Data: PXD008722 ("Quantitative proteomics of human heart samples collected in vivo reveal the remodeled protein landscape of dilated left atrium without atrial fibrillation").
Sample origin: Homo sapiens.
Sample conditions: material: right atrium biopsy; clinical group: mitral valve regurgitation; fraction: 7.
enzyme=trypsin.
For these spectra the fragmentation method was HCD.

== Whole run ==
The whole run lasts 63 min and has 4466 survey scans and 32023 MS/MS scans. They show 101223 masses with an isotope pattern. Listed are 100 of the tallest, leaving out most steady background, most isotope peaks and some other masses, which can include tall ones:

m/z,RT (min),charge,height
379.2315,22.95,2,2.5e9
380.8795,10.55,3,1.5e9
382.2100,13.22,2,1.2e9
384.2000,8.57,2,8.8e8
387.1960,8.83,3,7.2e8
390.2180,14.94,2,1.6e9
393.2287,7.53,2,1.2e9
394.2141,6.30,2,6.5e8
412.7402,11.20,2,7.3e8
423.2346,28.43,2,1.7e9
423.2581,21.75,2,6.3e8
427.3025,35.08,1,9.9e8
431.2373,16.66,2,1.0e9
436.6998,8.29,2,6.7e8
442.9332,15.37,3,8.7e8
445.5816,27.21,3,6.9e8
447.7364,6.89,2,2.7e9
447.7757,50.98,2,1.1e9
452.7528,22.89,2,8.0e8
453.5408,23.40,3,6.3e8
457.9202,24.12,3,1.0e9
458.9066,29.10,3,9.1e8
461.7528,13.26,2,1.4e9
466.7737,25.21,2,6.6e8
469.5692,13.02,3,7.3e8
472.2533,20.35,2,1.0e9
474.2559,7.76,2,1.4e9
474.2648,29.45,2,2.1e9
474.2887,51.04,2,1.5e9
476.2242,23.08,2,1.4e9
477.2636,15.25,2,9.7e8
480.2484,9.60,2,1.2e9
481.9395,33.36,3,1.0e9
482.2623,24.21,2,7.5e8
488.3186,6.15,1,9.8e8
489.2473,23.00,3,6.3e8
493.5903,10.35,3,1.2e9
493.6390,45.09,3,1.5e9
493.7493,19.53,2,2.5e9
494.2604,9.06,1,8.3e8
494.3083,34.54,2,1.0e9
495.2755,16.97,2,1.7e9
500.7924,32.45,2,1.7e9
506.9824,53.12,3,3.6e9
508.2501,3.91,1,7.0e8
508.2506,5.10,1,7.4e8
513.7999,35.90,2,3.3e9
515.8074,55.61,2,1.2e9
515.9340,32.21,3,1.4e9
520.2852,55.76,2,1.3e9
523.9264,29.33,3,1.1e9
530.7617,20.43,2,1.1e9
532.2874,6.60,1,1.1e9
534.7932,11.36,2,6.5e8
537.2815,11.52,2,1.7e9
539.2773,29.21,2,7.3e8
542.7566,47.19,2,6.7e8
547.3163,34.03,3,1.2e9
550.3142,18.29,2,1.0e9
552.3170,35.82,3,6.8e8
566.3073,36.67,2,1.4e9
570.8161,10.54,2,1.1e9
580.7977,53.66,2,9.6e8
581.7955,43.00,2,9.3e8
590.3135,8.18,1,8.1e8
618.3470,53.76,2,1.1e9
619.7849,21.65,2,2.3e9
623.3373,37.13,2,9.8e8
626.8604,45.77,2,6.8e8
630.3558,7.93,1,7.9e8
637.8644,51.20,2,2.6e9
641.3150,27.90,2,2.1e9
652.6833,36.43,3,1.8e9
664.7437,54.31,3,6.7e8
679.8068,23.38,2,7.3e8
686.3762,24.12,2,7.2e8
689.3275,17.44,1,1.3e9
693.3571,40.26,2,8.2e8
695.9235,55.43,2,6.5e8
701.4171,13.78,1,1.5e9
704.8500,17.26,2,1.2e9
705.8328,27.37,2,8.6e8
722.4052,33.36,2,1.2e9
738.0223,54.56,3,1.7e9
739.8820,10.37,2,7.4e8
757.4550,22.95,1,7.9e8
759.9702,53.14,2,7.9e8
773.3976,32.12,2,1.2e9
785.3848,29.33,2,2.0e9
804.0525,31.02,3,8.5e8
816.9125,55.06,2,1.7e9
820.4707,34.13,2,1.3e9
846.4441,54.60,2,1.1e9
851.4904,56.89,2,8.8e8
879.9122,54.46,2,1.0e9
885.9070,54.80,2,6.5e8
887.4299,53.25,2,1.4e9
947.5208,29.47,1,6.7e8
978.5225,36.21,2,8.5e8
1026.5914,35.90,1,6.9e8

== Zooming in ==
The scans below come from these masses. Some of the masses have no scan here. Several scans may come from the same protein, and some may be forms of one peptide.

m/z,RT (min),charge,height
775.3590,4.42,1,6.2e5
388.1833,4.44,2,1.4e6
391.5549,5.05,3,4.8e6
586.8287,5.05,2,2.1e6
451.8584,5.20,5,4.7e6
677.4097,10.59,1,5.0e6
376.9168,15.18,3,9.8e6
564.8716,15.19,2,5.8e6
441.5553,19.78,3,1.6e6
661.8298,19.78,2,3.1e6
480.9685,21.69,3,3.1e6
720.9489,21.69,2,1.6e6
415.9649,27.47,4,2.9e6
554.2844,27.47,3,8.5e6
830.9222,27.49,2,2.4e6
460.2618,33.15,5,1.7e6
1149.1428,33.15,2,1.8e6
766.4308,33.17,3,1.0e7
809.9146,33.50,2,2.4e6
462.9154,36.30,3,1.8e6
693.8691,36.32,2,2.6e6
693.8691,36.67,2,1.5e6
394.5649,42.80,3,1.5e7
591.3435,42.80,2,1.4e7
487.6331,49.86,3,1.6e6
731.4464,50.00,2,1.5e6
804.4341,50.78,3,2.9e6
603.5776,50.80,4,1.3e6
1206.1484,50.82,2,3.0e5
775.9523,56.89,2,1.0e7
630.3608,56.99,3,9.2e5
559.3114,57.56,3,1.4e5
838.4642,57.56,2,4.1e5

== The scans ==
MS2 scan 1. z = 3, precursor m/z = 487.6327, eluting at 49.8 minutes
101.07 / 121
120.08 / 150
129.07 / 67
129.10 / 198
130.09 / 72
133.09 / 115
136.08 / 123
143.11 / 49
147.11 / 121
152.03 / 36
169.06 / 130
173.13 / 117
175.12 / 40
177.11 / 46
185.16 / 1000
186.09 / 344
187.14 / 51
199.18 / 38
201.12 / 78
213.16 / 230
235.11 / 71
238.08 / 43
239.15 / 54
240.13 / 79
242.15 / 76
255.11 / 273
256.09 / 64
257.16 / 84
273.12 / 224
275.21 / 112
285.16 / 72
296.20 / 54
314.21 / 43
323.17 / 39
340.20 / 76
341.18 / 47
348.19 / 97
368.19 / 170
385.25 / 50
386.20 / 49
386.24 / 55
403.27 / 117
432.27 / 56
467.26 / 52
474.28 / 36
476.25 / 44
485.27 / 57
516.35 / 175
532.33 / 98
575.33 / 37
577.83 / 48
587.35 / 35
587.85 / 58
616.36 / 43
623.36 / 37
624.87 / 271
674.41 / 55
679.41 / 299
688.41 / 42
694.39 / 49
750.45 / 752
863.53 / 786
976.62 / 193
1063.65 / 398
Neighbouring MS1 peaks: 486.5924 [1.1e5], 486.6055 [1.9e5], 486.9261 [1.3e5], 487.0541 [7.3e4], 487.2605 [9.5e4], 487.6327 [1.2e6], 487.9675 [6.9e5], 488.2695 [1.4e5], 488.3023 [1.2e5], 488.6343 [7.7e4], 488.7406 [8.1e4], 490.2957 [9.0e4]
Assignments: y1+ (147.11), y2+ (275.21), y3+ (403.27), y4+ (516.35), y5+ (679.41), y6+ (750.45), y7+ (863.53), y7++ (432.27), y8+ (976.62), y9+ (1063.65), y9++ (532.33), y11++ (624.87), y12++ (674.41), b2+ (213.16), b5+ (485.27), y1-H2O+ (129.10), y1-NH3+ (130.09), y3-H2O+ (385.25), y3-NH3+ (386.24), y10-H2O++ (587.35), y10-NH3++ (587.85), y11-NH3++ (616.36), b5-H2O+ (467.26), a2+ (185.16), internal SI-CO (173.13), internal GQ (186.09), internal SI (201.12), internal AY (235.11), internal LQ (242.15), internal GQS-H2O (255.11), internal QK (257.16), internal GQS (273.12), internal VGQ (285.16), internal SII-H2O (296.20), internal SII (314.21), internal IAY (348.19), internal GQSI (386.20), internal AYLQ (476.25), imm Q (101.07), imm Y (136.08)
Suggested sequence: LVGQSIIAYLQKK
How sure: almost certain
Protein: Coatomer subunit alpha (COPA, P53621)

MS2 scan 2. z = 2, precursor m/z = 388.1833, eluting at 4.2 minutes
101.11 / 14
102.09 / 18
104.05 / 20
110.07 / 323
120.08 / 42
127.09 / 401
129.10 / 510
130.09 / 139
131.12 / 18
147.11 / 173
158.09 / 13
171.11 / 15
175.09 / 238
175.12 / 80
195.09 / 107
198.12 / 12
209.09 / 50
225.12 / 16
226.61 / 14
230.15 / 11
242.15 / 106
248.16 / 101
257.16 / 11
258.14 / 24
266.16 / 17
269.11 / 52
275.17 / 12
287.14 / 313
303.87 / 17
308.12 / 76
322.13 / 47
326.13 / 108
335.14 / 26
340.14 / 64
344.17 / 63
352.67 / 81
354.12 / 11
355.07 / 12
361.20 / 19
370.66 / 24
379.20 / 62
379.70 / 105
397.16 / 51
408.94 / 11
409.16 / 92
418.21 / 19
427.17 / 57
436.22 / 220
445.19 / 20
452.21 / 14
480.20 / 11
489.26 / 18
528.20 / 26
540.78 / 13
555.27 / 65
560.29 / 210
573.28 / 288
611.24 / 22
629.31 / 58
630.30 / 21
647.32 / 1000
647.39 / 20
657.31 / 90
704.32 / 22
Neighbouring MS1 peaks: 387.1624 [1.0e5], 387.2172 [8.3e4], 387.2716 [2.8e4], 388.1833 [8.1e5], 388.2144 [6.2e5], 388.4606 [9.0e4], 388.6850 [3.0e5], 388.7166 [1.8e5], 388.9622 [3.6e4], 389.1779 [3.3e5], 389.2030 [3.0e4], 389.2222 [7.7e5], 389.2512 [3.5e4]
Assignments: y1+ (147.11), y2+ (248.16), y3+ (379.20), y4+ (436.22), y5+ (573.28), y5++ (287.14), y6+ (704.32), y6++ (352.67), b3+ (340.14), b4+ (397.16), b5+ (528.20), y1-H2O+ (129.10), y1-NH3+ (130.09), y2-H2O+ (230.15), y4-H2O+ (418.21), y5-H2O+ (555.27), b3-H2O+ (322.13), b6-H2O+ (611.24), a2+ (175.09), internal MHG (326.13), internal HGMT (427.17), imm K (101.11), imm M (104.05), imm H (110.07)
Suggested sequence: AMHGMTK
How sure: almost certain
Protein: Probable bifunctional dTTP/UTP pyrophosphatase/methyltransferase protein (ASMTL, O95671)

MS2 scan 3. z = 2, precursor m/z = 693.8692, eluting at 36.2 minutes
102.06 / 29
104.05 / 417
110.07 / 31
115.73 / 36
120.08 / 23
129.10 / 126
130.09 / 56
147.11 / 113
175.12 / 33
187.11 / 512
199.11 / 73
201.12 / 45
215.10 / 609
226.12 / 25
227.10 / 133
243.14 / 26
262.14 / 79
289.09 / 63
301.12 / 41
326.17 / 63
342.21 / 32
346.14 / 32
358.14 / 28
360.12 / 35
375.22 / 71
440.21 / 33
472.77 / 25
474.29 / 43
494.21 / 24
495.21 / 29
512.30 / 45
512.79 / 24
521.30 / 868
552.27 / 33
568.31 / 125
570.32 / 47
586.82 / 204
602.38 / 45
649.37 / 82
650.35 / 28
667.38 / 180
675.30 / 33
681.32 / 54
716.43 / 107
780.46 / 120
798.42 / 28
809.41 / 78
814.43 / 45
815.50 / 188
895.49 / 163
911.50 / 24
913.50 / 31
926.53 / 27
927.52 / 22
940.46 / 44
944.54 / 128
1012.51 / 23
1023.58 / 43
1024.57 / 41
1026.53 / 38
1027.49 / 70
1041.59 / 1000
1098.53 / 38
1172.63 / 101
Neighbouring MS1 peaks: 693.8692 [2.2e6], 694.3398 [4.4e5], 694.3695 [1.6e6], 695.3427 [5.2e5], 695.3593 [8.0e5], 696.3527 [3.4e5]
Assignments: y1+ (147.11), y2+ (262.14), y3+ (375.22), y4+ (474.29), y5+ (602.38), y6+ (716.43), y7+ (815.50), y8+ (944.54), y8++ (472.77), y9+ (1041.59), y9++ (521.30), y10+ (1172.63), y10++ (586.82), b2+ (215.10), b3+ (346.14), b9+ (1012.51), y1-H2O+ (129.10), y1-NH3+ (130.09), y8-H2O+ (926.53), y8-NH3+ (927.52), y9-H2O+ (1023.58), y9-NH3+ (1024.57), y9-H2O++ (512.30), y9-NH3++ (512.79), a2+ (187.11), internal PE-CO (199.11), internal PE (227.10), internal NK (243.14), internal PEV (326.17), internal VNK (342.21), internal MPE (358.14), internal PEVN (440.21), internal PEVNK (568.31), internal PEVNKV (667.38), imm E (102.06), imm M (104.05)
Suggested sequence: DVMPEVNKVLDK
How sure: almost certain
Protein: Glucose-6-phosphate isomerase (GPI, P06744)

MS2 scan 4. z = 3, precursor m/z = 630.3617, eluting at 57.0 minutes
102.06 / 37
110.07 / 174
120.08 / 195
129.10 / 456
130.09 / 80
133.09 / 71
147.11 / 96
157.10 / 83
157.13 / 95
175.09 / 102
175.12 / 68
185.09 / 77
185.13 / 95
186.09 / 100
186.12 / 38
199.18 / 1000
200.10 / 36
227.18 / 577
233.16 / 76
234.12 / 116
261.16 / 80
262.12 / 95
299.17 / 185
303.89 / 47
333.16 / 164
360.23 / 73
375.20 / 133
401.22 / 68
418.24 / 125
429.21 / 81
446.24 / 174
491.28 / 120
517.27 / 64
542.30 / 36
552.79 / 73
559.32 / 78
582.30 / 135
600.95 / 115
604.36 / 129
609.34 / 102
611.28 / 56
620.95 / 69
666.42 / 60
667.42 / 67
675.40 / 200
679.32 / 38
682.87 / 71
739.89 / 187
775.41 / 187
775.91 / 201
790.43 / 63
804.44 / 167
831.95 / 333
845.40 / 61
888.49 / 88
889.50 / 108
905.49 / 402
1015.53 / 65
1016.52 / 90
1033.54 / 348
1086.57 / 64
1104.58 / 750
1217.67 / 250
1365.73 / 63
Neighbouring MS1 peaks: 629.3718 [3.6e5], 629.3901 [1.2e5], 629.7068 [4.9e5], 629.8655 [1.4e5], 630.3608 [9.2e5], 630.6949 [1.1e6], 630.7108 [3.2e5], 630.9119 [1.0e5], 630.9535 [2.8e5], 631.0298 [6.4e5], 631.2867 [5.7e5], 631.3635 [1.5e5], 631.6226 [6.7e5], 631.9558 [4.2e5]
Assignments: y1+ (147.11), y3+ (360.23), y4+ (491.28), y5+ (604.36), y6+ (675.40), y7+ (804.44), y8+ (905.49), y9+ (1033.54), y9++ (517.27), y10+ (1104.58), y10++ (552.79), y11+ (1217.67), y11++ (609.34), y12++ (682.87), y13++ (739.89), y14++ (775.41), y15++ (831.95), y16++ (888.49), b2+ (227.18), y1-H2O+ (129.10), y1-NH3+ (130.09), y2-H2O+ (186.12), y9-H2O+ (1015.53), y9-NH3+ (1016.52), y10-H2O+ (1086.57), a2+ (199.18), internal LA-CO (157.13), internal LA (185.13), internal AN (186.09), internal AQ (200.10), internal FL-CO (233.16), internal NF-CO (234.12), internal FL (261.16), internal NF (262.12), internal LAN (299.17), internal ANF (333.16), internal NFL (375.20), internal LANF (446.24), imm E (102.06), imm F (120.08), y14++ isotope (775.91)
Suggested sequence: ILLANFLAQTEALMRGK
How sure: almost certain
Protein: Glucose-6-phosphate isomerase (GPI, P06744)

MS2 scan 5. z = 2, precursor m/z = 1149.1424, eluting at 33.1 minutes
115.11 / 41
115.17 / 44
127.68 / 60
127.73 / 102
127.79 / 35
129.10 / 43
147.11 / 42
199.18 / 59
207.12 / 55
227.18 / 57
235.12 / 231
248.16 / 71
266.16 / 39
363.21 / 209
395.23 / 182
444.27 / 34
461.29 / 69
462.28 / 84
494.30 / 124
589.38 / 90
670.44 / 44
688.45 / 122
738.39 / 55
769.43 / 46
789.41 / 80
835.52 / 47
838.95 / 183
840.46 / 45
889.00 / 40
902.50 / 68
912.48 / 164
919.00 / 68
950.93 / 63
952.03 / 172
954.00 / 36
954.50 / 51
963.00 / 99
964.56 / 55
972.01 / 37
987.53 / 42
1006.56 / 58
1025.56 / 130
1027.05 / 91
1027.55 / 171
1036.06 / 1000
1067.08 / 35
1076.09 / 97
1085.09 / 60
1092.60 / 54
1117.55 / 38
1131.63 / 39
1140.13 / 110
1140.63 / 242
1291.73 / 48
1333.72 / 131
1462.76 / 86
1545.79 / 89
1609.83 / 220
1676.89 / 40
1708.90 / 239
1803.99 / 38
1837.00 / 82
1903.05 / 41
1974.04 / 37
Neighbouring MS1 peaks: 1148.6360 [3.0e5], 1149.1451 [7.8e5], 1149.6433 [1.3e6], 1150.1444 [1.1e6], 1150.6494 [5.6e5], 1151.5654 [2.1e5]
Assignments: y1+ (147.11), y2+ (248.16), y3+ (395.23), y4+ (494.30), y9+ (1006.56), y12+ (1333.72), y13+ (1462.76), y14+ (1609.83), y15+ (1708.90), y16+ (1837.00), y16++ (919.00), y17+ (1974.04), y17++ (987.53), y18++ (1036.06), y19++ (1092.60), b2+ (227.18), b4+ (461.29), b5+ (589.38), b6+ (688.45), b7+ (835.52), b8+ (964.56), b11+ (1291.73), b16+ (1803.99), b16++ (902.50), b17+ (1903.05), b17++ (952.03), b18++ (1025.56), b19++ (1076.09), y1-H2O+ (129.10), y18-H2O++ (1027.05), y18-NH3++ (1027.55), b6-H2O+ (670.44), b19-H2O++ (1067.08), a2+ (199.18), parent-H2O++ (1140.13), parent-NH3++ (1140.63), internal PH-CO (207.12), internal PH (235.12), internal HK (266.16), internal PHK (363.21), internal PHKV (462.28), internal PHKVFE (738.39)
Suggested sequence: LLPHKVFEGNRPTNSIVFTK
How sure: almost certain
Protein: Glucose-6-phosphate isomerase (GPI, P06744)

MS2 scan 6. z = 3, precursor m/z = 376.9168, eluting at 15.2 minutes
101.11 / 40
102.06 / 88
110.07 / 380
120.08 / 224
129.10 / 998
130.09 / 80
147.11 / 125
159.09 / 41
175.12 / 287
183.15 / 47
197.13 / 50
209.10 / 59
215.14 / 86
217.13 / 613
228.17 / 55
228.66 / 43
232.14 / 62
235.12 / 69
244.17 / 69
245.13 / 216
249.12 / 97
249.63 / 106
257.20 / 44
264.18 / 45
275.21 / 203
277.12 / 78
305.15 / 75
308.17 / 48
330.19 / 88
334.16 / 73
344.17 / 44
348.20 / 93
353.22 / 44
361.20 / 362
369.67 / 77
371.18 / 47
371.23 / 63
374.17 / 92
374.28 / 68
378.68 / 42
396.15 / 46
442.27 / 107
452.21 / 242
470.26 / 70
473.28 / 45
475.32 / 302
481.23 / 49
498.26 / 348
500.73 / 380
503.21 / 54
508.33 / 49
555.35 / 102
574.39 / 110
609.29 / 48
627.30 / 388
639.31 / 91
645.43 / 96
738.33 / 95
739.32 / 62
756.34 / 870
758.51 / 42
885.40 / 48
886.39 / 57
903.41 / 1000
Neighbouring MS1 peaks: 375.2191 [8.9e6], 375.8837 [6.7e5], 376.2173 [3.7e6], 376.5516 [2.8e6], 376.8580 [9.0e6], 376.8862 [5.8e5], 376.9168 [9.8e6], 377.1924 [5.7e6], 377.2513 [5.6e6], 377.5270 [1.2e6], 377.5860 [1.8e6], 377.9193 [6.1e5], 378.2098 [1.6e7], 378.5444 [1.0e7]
Assignments: y1+ (147.11), y2+ (275.21), y3+ (374.28), y4+ (475.32), y5+ (574.39), y6+ (645.43), y7+ (758.51), y9++ (508.33), b3+ (371.23), b5+ (555.35), y1-H2O+ (129.10), y1-NH3+ (130.09), y2-H2O+ (257.20), b3-H2O+ (353.22), imm K (101.11), imm E (102.06)
Suggested sequence: IKEIAVTVKK
How sure: highly likely
Protein: T-complex protein 1 subunit eta (CCT7, Q99832)
Looks chimeric with: KPFEEHWR/3 at m/z 376.86, with y1+ (175.12), y2+ (361.20), y3+ (498.26), y4+ (627.30), y5+ (756.34), y6+ (903.41)

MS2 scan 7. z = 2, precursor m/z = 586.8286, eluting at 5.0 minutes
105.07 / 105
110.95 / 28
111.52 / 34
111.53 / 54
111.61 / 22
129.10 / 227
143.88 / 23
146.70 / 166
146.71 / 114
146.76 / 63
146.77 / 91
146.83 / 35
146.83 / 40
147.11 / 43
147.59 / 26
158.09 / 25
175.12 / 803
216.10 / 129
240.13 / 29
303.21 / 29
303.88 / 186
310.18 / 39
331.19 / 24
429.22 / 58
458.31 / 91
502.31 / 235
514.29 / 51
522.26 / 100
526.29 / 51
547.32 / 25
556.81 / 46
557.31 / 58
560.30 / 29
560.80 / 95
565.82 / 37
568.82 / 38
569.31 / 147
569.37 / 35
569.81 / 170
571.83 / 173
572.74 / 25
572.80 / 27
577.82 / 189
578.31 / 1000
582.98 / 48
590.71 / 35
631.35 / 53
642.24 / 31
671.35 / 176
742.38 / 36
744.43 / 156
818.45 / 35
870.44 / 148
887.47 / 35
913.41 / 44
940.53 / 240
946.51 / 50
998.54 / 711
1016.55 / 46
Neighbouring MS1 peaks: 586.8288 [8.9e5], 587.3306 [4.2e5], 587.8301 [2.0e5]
Assignments: y1+ (175.12), y2+ (303.21), y4+ (502.31), y5+ (631.35), y6+ (744.43), b2+ (216.10), b4+ (429.22), b6+ (671.35), b7+ (742.38), b8+ (870.44), b9+ (998.54), y1-NH3+ (158.09), y8-NH3+ (940.53), parent-H2O++ (577.82), parent-NH3++ (578.31)
Suggested sequence: SQGRLEAQKR
How sure: almost certain
Protein: Nucleobindin-1 (NUCB1, Q02818)

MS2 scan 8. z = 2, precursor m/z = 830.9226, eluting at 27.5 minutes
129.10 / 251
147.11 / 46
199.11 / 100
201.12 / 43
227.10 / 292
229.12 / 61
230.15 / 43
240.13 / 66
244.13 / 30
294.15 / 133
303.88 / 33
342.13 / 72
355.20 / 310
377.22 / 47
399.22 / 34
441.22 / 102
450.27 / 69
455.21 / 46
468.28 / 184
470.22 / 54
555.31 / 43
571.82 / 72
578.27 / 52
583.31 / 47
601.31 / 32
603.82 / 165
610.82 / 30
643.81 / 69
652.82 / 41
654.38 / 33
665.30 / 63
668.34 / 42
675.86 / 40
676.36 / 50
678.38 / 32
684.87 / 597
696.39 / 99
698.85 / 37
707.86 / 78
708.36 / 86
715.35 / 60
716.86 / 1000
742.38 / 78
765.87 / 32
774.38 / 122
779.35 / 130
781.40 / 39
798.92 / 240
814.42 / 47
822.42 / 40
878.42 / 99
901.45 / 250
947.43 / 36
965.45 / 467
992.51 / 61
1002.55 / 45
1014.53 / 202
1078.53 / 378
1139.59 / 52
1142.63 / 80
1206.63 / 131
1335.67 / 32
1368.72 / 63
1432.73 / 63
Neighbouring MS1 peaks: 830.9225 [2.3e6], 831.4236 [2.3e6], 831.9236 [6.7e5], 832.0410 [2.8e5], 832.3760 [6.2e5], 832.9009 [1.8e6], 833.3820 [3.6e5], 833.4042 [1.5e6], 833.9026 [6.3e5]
Assignments: y1+ (147.11), y2+ (294.15), y3+ (441.22), y4+ (578.27), y5+ (665.30), y6+ (779.35), y7+ (878.42), y8+ (965.45), y9+ (1078.53), y10+ (1206.63), y10++ (603.82), y11+ (1335.67), y11++ (668.34), y12+ (1432.73), y12++ (716.86), y13++ (774.38), b2+ (229.12), b4+ (455.21), b5+ (583.31), b6+ (696.39), b11++ (610.82), y1-H2O+ (129.10), y2-CH4SO+ (230.15), y3-CH4SO+ (377.22), y5-CH4SO+ (601.31), y6-CH4SO+ (715.35), y7-CH4SO+ (814.42), y8-CH4SO+ (901.45), y8-H2O+ (947.43), y9-CH4SO+ (1014.53), y10-CH4SO+ (1142.63), y10-CH4SO++ (571.82), y12-CH4SO+ (1368.72), y12-CH4SO++ (684.87), y12-H2O++ (707.86), y12-NH3++ (708.36), y13-CH4SO++ (742.38), y13-NH3++ (765.87), b6-H2O+ (678.38), a2+ (201.12), a5+ (555.31), parent-CH4SO++ (798.92), internal PE-CO (199.11), internal PE (227.10), internal DPE (342.13), internal PEK (355.20), internal PEKL (468.28), internal DPEK (470.22), internal PEKLSV (654.38)
Suggested sequence: IDPEKLSVNSHFM[+15.9949]K
How sure: almost certain
Protein: Acyl carrier protein, mitochondrial (NDUFAB1, O14561)

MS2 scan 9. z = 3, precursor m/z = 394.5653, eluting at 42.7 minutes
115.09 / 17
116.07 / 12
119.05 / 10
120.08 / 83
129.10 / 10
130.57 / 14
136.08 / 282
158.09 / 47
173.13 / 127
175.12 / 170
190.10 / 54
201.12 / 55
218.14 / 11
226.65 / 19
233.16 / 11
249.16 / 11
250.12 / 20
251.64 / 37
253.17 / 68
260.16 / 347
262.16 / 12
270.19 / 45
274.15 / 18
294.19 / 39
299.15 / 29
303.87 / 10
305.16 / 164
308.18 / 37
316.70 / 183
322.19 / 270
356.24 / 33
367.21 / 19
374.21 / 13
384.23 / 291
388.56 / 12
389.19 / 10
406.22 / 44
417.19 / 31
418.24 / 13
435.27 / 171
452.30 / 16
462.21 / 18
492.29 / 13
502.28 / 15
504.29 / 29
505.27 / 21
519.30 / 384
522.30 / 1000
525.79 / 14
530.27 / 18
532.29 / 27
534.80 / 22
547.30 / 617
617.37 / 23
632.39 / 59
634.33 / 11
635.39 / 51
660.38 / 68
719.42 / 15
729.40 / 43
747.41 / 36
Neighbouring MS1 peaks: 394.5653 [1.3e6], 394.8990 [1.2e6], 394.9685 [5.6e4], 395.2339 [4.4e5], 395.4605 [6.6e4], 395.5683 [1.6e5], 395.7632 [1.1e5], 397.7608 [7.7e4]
Assignments: y1+ (175.12), y2+ (322.19), y3+ (435.27), y3++ (218.14), y4+ (522.30), y5+ (635.39), y8++ (534.80), b2+ (270.19), b3+ (384.23), b4+ (547.30), b4++ (274.15), b5+ (660.38), b6+ (747.41), b6++ (374.21), b8++ (504.29), y1-NH3+ (158.09), y2-NH3+ (305.16), y3-NH3+ (418.24), y4-NH3+ (505.27), y5-H2O+ (617.37), y8-H2O++ (525.79), b2-NH3+ (253.17), b3-NH3+ (367.21), b4-NH3+ (530.27), b6-H2O+ (729.40), a3+ (356.24), a4+ (519.30), a5+ (632.39), a6+ (719.42), parent-H2O+++ (388.56), internal LS-CO (173.13), internal LS (201.12), imm F (120.08), imm Y (136.08)
Suggested sequence: IRNYLSIFR
How sure: almost certain
Protein: Calpain-1 catalytic subunit (CAPN1, P07384)

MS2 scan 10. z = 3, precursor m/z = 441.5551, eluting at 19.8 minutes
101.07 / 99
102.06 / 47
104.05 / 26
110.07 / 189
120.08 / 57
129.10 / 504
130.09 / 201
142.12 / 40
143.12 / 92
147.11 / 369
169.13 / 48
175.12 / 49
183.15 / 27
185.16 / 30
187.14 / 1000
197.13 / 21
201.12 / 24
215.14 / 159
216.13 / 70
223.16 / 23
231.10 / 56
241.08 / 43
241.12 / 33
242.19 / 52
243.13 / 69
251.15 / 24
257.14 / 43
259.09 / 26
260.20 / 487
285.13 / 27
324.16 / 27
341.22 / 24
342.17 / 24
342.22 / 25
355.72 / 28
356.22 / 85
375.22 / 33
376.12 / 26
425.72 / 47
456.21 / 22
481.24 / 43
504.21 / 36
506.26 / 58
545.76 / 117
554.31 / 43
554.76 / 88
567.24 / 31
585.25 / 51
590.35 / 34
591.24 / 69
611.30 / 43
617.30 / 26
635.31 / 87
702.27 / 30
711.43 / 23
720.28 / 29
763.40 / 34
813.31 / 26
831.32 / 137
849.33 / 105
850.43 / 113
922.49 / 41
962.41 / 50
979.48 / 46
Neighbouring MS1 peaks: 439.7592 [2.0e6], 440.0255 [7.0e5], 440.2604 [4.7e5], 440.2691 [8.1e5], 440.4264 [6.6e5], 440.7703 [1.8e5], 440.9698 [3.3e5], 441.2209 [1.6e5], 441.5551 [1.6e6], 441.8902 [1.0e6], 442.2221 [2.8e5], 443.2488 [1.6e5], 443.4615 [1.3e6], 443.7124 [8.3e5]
Assignments: y1+ (147.11), y2+ (260.20), y3+ (375.22), y4+ (506.26), y5+ (635.31), y6+ (763.40), y7+ (850.43), y7++ (425.72), y8+ (979.48), y9++ (554.76), y10++ (611.30), b2+ (215.14), y1-H2O+ (129.10), y1-NH3+ (130.09), y2-H2O+ (242.19), y5-H2O+ (617.30), y8-H2O++ (481.24), y9-H2O++ (545.76), b2-H2O+ (197.13), a2+ (187.14), internal SK (216.13), internal EE-CO (231.10), internal EE-H2O (241.08), internal LE (243.13), internal EE (259.09), internal EMD (376.12), internal KEMD (504.21), imm E (102.06), imm M (104.05)
Suggested sequence: TLEESKEMDIK
How sure: almost certain
Protein: E3 ubiquitin-protein ligase HUWE1 (HUWE1, Q7Z6Z7)

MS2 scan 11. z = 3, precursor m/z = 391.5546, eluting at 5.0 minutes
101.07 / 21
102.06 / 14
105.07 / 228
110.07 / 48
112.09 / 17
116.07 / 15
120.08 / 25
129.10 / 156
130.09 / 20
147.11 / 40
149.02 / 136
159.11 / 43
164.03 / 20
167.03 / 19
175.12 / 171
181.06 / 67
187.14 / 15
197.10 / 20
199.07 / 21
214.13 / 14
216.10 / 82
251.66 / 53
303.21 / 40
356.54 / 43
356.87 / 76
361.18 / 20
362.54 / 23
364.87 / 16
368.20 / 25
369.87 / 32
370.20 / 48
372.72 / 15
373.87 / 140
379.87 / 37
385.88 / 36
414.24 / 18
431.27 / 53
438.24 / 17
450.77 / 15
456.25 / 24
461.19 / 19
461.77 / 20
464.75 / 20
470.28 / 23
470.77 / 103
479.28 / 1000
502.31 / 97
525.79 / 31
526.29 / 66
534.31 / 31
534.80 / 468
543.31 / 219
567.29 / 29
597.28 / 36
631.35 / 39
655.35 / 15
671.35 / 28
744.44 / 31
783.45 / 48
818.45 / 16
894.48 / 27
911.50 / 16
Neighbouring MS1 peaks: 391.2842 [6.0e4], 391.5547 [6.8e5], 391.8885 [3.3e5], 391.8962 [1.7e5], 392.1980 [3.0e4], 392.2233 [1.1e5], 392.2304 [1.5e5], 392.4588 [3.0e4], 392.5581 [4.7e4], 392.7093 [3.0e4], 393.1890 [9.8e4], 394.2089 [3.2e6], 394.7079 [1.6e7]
The same neutral mass as scan 7, in a different charge state and at about the same time. Recurring here: scan 7's b2+, b6+, y1+, y2+, y4+, y5+ and y6+.
Assignments: y1+ (175.12), y2+ (303.21), y3+ (431.27), y4+ (502.31), y4++ (251.66), y5+ (631.35), y6+ (744.44), y6++ (372.72), y7++ (450.77), y8++ (479.28), y9++ (543.31), y9+++ (362.54), b2+ (216.10), b6+ (671.35), y3-NH3+ (414.24), y8-H2O++ (470.28), y8-NH3++ (470.77), y9-H2O++ (534.31), y9-NH3++ (534.80), b2-NH3+ (199.07), parent-NH3+++ (385.88), internal GR (214.13), internal GRLE (456.25), imm Q (101.07), imm E (102.06), imm R-NH3 (112.09)
Suggested sequence: SQGRLEAQKR
How sure: almost certain
Protein: Nucleobindin-1 (NUCB1, Q02818)

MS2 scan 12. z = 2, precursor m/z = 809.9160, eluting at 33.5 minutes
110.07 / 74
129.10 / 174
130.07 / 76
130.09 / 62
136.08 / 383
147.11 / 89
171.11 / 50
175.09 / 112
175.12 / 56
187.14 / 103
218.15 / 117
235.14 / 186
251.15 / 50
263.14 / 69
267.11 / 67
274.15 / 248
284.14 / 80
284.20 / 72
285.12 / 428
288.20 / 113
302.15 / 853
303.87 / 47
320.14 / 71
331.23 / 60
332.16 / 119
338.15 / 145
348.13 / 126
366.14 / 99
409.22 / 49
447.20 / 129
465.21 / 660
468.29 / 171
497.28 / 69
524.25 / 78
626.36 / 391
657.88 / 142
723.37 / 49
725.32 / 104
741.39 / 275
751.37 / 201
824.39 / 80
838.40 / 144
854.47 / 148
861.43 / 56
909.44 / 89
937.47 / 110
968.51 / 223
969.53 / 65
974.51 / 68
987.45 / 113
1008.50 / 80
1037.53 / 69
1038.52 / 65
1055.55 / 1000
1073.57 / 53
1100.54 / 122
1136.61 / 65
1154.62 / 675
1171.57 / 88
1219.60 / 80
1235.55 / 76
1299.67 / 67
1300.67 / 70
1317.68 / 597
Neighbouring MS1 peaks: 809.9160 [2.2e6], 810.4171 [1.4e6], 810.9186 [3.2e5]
Assignments: y1+ (147.11), y2+ (218.15), y3+ (331.23), y4+ (468.29), y6+ (626.36), y7+ (741.39), y8+ (854.47), y9+ (968.51), y10+ (1055.55), y11+ (1154.62), y12+ (1317.68), b2+ (302.15), b3+ (465.21), y1-H2O+ (129.10), y1-NH3+ (130.09), y7-H2O+ (723.37), y10-H2O+ (1037.53), y10-NH3+ (1038.52), y11-H2O+ (1136.61), y12-H2O+ (1299.67), y13-H2O++ (751.37), b2-H2O+ (284.14), b3-H2O+ (447.20), a2+ (274.15), internal YV-CO (235.14), internal HI (251.15), internal YV (263.14), internal W[+15.9949]Y-CO (338.15), internal W[+15.9949]Y (366.14), internal GTHI (409.22), imm H (110.07), imm Y (136.08), y12-H2O+ isotope (1300.67)
Suggested sequence: VW[+15.9949]YVSNIDGTHIAK
How sure: more likely than not
Protein: Glucose-6-phosphate isomerase (GPI, P06744), if the peptide is right

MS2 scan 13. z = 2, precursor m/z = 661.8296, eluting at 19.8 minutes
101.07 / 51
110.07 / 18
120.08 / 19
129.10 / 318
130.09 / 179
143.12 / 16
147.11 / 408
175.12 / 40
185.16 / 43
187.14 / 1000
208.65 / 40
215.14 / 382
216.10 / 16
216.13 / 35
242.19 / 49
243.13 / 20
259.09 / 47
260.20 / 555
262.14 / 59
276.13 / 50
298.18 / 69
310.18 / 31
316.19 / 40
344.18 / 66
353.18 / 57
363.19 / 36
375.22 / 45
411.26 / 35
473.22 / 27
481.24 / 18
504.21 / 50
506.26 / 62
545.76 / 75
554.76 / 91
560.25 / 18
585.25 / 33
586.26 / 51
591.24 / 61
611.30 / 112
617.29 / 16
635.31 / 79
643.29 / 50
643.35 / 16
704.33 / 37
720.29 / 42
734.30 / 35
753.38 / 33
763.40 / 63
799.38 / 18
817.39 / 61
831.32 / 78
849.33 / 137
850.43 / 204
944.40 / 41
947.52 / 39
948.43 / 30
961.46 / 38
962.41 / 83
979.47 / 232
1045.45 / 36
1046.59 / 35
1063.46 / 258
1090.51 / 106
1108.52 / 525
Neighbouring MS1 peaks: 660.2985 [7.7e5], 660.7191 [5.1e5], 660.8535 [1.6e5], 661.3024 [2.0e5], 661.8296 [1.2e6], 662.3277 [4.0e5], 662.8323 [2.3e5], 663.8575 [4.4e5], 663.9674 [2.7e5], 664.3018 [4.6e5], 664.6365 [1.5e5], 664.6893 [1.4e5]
Same neutral mass as scan 10, at another charge and at about the same time. Shared peaks include scan 10's y3+, y4+, y5+, y6+, y7+, y8+, y9++ and y10++.
Assignments: y1+ (147.11), y2+ (260.20), y3+ (375.22), y4+ (506.26), y5+ (635.31), y6+ (763.40), y7+ (850.43), y8+ (979.47), y9+ (1108.52), y9++ (554.76), y10++ (611.30), b2+ (215.14), b3+ (344.18), b4+ (473.22), b5+ (560.25), b7+ (817.39), b8+ (948.43), b9+ (1063.46), y1-H2O+ (129.10), y1-NH3+ (130.09), y2-H2O+ (242.19), y5-H2O+ (617.29), y8-H2O+ (961.46), y8-H2O++ (481.24), y9-H2O+ (1090.51), y9-H2O++ (545.76), b7-H2O+ (799.38), b9-H2O+ (1045.45), a2+ (187.14), a3+ (316.19), internal SK (216.13), internal LE (243.13), internal EE (259.09), internal KEMD (504.21)
Suggested sequence: TLEESKEMDIK
How sure: almost certain
Protein: E3 ubiquitin-protein ligase HUWE1 (HUWE1, Q7Z6Z7)

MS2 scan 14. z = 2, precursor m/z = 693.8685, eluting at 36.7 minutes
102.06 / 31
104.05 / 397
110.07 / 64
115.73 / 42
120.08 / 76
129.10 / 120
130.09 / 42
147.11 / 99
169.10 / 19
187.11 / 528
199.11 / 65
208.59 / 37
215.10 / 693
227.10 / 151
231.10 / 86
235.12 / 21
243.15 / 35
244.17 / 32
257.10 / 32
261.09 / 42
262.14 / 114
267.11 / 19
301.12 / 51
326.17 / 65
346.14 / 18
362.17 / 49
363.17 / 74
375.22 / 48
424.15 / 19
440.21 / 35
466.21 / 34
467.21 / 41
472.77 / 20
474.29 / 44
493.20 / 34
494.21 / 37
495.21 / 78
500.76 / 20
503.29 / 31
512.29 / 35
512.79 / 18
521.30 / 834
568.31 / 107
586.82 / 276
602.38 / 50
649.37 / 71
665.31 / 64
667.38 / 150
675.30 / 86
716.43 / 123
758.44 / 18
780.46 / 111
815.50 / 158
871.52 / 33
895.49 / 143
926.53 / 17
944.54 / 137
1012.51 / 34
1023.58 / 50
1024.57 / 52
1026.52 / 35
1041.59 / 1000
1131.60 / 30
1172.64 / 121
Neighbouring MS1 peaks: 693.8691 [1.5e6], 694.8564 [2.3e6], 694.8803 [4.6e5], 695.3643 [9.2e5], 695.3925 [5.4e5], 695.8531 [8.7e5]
The same precursor as scan 3. Recurring here: scan 3's y6+, y7+, y8+, y8++, y9+, y9++, y10+ and y10++.
Assignments: y1+ (147.11), y2+ (262.14), y3+ (375.22), y4+ (474.29), y5+ (602.38), y6+ (716.43), y7+ (815.50), y8+ (944.54), y8++ (472.77), y9+ (1041.59), y9++ (521.30), y10+ (1172.64), y10++ (586.82), b2+ (215.10), b3+ (346.14), b9+ (1012.51), y1-H2O+ (129.10), y1-NH3+ (130.09), y8-H2O+ (926.53), y9-H2O+ (1023.58), y9-NH3+ (1024.57), y9-H2O++ (512.29), y9-NH3++ (512.79), a2+ (187.11), internal PE-CO (199.11), internal PE (227.10), internal NK (243.15), internal PEV (326.17), internal PEVN (440.21), internal PEVNK (568.31), internal PEVNKV (667.38), imm E (102.06), imm M (104.05)
Suggested sequence: DVMPEVNKVLDK
How sure: almost certain
Protein: Glucose-6-phosphate isomerase (GPI, P06744)

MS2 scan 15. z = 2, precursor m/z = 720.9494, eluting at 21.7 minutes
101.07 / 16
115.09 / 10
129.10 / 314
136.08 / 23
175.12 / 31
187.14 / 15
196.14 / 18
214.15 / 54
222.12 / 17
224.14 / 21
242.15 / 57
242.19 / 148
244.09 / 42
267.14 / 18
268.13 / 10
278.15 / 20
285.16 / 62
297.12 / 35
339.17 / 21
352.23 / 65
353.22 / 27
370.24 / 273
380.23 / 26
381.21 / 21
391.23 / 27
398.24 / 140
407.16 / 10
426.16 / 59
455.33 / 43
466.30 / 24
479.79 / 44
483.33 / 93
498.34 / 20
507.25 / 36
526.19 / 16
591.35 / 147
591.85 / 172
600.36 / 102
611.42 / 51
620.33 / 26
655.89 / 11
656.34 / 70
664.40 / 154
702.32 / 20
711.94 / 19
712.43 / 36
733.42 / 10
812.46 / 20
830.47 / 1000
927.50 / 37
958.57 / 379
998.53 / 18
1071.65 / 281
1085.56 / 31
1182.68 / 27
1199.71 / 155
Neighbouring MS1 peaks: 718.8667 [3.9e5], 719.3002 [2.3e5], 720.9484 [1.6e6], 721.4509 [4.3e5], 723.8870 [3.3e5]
Assignments: y1+ (175.12), y5+ (507.25), y6+ (620.33), y7+ (733.42), y8+ (830.47), y9+ (958.57), y9++ (479.79), y10+ (1071.65), y11+ (1199.71), y11++ (600.36), y12++ (664.40), b2+ (242.19), b3+ (370.24), b4+ (483.33), b5+ (611.42), y8-H2O+ (812.46), y11-NH3+ (1182.68), y11-H2O++ (591.35), y11-NH3++ (591.85), y12-NH3++ (655.89), b3-H2O+ (352.23), b3-NH3+ (353.22), b4-NH3+ (466.30), a4+ (455.33), parent-H2O++ (711.94), parent-NH3++ (712.43), internal QI-CO (214.15), internal QI (242.15), internal KQIK (498.34), imm Q (101.07)
Suggested sequence: IKQIKPLLSASSR
How sure: almost certain
Protein: E3 ubiquitin-protein ligase HUWE1 (HUWE1, Q7Z6Z7)

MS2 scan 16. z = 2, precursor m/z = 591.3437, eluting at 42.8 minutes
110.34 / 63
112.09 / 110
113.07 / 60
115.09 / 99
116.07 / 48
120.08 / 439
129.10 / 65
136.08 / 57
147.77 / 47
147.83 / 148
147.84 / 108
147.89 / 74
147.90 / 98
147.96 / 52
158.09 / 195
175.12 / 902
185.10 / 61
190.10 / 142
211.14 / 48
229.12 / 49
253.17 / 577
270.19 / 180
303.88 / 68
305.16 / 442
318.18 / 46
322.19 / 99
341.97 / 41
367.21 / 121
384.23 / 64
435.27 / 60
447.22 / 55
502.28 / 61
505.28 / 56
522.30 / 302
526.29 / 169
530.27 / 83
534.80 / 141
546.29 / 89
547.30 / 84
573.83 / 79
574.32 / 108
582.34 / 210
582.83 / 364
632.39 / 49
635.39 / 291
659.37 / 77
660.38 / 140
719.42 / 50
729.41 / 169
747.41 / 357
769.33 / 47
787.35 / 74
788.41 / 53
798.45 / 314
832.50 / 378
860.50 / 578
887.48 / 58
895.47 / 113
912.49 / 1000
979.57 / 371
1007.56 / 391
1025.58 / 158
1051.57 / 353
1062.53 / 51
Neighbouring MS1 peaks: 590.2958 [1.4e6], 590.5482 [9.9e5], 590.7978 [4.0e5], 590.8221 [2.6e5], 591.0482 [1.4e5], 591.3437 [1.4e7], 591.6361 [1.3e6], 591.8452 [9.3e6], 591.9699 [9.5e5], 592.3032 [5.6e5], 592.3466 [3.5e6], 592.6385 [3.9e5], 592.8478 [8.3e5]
Same neutral mass as scan 9, at another charge and at about the same time. The peaks in common include scan 9's b5+, b6+, y1+, y2+, y3+, y4+, y5+ and y8++.
Assignments: y1+ (175.12), y2+ (322.19), y3+ (435.27), y4+ (522.30), y5+ (635.39), y6+ (798.45), y7+ (912.49), y8++ (534.80), b2+ (270.19), b3+ (384.23), b4+ (547.30), b5+ (660.38), b6+ (747.41), b7+ (860.50), b8+ (1007.56), y1-NH3+ (158.09), y2-NH3+ (305.16), y4-NH3+ (505.28), y7-NH3+ (895.47), y8-NH3+ (1051.57), y8-NH3++ (526.29), b2-NH3+ (253.17), b3-NH3+ (367.21), b4-NH3+ (530.27), b6-H2O+ (729.41), a5+ (632.39), a6+ (719.42), a7+ (832.50), a8+ (979.57), parent-H2O++ (582.34), parent-NH3++ (582.83), imm R-NH3 (112.09), imm F (120.08), imm Y (136.08)
Suggested sequence: IRNYLSIFR
How sure: almost certain
Protein: Calpain-1 catalytic subunit (CAPN1, P07384)

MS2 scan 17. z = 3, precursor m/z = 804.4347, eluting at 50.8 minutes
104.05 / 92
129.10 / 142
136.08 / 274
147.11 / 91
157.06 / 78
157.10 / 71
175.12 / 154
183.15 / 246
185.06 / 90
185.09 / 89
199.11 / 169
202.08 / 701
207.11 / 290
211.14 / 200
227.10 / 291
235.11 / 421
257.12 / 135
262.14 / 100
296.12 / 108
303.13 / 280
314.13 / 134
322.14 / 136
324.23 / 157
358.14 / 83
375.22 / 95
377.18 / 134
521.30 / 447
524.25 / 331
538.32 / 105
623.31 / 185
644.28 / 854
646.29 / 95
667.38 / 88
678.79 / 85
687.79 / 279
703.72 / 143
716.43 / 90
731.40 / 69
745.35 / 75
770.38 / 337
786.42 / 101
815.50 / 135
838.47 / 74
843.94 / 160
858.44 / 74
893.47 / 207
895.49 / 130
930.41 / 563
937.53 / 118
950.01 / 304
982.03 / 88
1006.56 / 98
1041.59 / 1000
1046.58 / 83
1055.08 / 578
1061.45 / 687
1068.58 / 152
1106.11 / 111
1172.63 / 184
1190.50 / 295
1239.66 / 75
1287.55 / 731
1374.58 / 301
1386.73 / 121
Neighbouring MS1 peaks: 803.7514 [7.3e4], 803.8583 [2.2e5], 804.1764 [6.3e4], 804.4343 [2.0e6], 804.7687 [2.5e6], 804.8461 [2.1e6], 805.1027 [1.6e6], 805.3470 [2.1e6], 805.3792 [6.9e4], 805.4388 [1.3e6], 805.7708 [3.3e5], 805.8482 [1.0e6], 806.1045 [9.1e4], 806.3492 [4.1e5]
Against scan 3, the neutral mass is about 1024.56 Da heavier. Recurring here: scan 3's y1+, y2+, y3+, y6+, y7+, y9+, y9++ and y10+. Moved by the same mass: scan 3's b2+ to 1239.66 (b12+ here).
Assignments: y1+ (147.11), y2+ (262.14), y3+ (375.22), y6+ (716.43), y7+ (815.50), y9+ (1041.59), y9++ (521.30), y10+ (1172.63), y12+ (1386.73), y14++ (786.42), y15++ (843.94), y16++ (893.47), y17++ (950.01), y18++ (1006.56), y19++ (1055.08), y19+++ (703.72), b2+ (202.08), b3+ (303.13), b12+ (1239.66), y1-H2O+ (129.10), b2-NH3+ (185.06), internal PIL (324.23), internal MPE (358.14), internal PILVD (538.32), internal PEVNKV (667.38), imm M (104.05)
Suggested sequence: SNTPILVDGKDVMPEVNKVLDK
How sure: almost certain
Protein: Glucose-6-phosphate isomerase (GPI, P06744)

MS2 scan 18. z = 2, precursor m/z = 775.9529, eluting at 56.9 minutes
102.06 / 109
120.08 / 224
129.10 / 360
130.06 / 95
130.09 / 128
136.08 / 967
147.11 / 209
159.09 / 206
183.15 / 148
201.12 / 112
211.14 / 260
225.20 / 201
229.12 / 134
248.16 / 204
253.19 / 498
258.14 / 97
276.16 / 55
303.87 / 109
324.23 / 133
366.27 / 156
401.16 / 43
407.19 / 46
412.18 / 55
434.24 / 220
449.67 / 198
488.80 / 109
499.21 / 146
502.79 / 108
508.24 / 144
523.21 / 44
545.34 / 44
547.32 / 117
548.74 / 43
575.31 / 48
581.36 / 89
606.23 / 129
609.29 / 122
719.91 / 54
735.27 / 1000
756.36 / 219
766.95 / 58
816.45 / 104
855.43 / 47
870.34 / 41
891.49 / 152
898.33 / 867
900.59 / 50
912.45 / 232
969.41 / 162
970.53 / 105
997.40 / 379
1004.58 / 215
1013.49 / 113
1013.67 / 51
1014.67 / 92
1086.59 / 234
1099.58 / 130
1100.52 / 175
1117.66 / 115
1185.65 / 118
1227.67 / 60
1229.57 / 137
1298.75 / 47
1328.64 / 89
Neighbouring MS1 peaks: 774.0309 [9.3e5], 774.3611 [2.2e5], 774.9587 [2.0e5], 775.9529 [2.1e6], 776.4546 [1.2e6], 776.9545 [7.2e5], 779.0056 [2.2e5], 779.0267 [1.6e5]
Assignments: -
Suggested sequence: no reliable match

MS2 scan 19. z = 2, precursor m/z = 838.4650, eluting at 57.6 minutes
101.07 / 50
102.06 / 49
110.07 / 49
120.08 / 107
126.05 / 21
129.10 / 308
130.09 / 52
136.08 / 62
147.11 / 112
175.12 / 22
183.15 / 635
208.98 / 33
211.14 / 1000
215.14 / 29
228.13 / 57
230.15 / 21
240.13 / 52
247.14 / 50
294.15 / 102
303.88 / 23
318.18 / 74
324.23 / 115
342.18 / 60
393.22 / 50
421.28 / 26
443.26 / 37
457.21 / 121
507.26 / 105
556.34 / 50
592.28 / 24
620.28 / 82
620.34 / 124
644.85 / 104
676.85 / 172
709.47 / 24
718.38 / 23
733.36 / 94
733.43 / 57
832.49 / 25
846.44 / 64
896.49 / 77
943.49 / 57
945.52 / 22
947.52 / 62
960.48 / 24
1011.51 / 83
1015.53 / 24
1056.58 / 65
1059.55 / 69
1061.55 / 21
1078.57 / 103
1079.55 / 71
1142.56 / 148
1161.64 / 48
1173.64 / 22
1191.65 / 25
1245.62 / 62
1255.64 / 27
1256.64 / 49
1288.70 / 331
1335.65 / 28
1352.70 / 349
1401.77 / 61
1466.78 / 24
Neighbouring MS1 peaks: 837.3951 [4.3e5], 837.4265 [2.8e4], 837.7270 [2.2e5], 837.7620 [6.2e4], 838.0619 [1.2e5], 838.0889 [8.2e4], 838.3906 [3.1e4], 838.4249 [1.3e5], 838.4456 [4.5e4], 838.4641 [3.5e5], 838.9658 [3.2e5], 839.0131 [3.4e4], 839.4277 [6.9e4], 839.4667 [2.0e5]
Assignments: y1+ (147.11), y2+ (294.15), y3+ (393.22), y4+ (507.26), y5+ (620.34), y6+ (733.43), y7+ (896.49), y8+ (1011.51), y9+ (1142.56), y10+ (1255.64), y11+ (1352.70), y11++ (676.85), b2+ (211.14), b3+ (324.23), b4+ (421.28), b8+ (943.49), b9+ (1056.58), y1-H2O+ (129.10), y1-NH3+ (130.09), y2-CH4SO+ (230.15), y4-CH4SO+ (443.26), y5-CH4SO+ (556.34), y7-CH4SO+ (832.49), y8-CH4SO+ (947.52), y10-CH4SO+ (1191.65), y11-CH4SO+ (1288.70), y11-NH3+ (1335.65), y11-CH4SO++ (644.85), y12-CH4SO+ (1401.77), a2+ (183.15), internal LN (228.13), internal PLM (342.18), internal PLMD (457.21), internal PLMDY (620.28), internal PLMDYI (733.36), imm Y (136.08)
Suggested sequence: IPIPLMDYILNVM[+15.9949]K
How sure: almost certain
Protein: E3 ubiquitin-protein ligase HUWE1 (HUWE1, Q7Z6Z7)

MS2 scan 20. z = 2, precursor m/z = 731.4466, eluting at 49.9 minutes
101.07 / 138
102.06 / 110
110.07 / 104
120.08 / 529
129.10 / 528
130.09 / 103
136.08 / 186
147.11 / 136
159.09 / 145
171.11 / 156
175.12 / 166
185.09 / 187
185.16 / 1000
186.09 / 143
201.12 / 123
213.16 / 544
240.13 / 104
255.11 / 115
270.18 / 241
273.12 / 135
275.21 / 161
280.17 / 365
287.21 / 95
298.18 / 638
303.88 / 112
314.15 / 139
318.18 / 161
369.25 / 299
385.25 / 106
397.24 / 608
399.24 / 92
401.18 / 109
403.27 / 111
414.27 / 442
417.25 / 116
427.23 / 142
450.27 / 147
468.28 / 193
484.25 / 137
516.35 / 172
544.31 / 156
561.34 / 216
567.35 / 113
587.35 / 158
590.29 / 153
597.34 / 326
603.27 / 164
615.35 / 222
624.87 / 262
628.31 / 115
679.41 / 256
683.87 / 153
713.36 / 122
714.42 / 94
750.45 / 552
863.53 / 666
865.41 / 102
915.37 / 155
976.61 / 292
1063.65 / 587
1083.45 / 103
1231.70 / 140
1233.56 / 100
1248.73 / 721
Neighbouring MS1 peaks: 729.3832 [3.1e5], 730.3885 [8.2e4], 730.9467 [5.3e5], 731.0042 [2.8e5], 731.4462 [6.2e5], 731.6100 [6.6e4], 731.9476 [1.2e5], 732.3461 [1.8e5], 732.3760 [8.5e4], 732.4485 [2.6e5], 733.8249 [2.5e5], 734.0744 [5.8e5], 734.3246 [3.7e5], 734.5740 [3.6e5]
Assignments: y1+ (147.11), y2+ (275.21), y3+ (403.27), y4+ (516.35), y5+ (679.41), y6+ (750.45), y7+ (863.53), y8+ (976.61), y9+ (1063.65), y11+ (1248.73), y11++ (624.87), b2+ (213.16), b3+ (270.18), y1-H2O+ (129.10), y1-NH3+ (130.09), y3-H2O+ (385.25), y10-H2O++ (587.35), y11-NH3+ (1231.70), a2+ (185.16), internal GQ (186.09), internal SI (201.12), internal GQS-H2O (255.11), internal GQS (273.12), imm Q (101.07), imm Y (136.08)
Suggested sequence: LVGQSIIAYLQKK as its M+1 isotope
How sure: almost certain
Protein: Coatomer subunit alpha (COPA, P53621)

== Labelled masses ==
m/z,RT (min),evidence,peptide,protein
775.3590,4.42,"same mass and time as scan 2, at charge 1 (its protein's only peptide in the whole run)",AMHGMTK,ASMTL (rests on one peptide)
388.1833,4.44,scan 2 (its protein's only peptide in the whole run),AMHGMTK,ASMTL (rests on one peptide)
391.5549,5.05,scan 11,SQGRLEAQKR,NUCB1
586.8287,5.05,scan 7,SQGRLEAQKR,NUCB1
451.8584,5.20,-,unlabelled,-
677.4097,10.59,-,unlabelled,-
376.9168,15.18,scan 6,IKEIAVTVKK,CCT7
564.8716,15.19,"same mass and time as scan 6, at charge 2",IKEIAVTVKK,CCT7
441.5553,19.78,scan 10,TLEESKEMDIK,HUWE1
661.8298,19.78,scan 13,TLEESKEMDIK,HUWE1
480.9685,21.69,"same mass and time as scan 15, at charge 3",IKQIKPLLSASSR,HUWE1
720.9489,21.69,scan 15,IKQIKPLLSASSR,HUWE1
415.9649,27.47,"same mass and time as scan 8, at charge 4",IDPEKLSVNSHFM[+15.9949]K,NDUFAB1
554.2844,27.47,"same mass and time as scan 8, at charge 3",IDPEKLSVNSHFM[+15.9949]K,NDUFAB1
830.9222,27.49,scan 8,IDPEKLSVNSHFM[+15.9949]K,NDUFAB1
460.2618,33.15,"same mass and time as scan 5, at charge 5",LLPHKVFEGNRPTNSIVFTK,GPI
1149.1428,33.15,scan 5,LLPHKVFEGNRPTNSIVFTK,GPI
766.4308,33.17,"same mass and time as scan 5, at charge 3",LLPHKVFEGNRPTNSIVFTK,GPI
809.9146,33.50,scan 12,VW[+15.9949]YVSNIDGTHIAK (uncertain),"GPI, if the peptide is right"
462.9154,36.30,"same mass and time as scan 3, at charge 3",DVMPEVNKVLDK,GPI
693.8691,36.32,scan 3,DVMPEVNKVLDK,GPI
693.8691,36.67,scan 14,DVMPEVNKVLDK,GPI
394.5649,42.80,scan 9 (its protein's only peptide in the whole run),IRNYLSIFR,CAPN1 (rests on one peptide)
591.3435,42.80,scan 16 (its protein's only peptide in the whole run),IRNYLSIFR,CAPN1 (rests on one peptide)
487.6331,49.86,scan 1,LVGQSIIAYLQKK,COPA
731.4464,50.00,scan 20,LVGQSIIAYLQKK as its M+1 isotope,COPA
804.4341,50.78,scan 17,SNTPILVDGKDVMPEVNKVLDK,GPI
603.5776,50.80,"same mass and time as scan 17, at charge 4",SNTPILVDGKDVMPEVNKVLDK,GPI
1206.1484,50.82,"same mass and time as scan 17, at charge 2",SNTPILVDGKDVMPEVNKVLDK,GPI
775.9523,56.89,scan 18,unlabelled,-
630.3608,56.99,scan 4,ILLANFLAQTEALMRGK,GPI
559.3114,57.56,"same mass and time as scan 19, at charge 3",IPIPLMDYILNVM[+15.9949]K,HUWE1
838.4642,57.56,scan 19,IPIPLMDYILNVM[+15.9949]K,HUWE1

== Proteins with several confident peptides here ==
- Scans 3, 4, 5, 14 and 17: 4 peptides of Glucose-6-phosphate isomerase (GPI, P06744). These scans cover residues 107-128, 424-440 and 462-481 of its 558 residues. Scan 12 may belong here too.
- Scans 10, 13, 15 and 19: 3 peptides of E3 ubiquitin-protein ligase HUWE1 (HUWE1, Q7Z6Z7). These scans cover residues 762-775, 1046-1058 and 1703-1713 of its 4374 residues.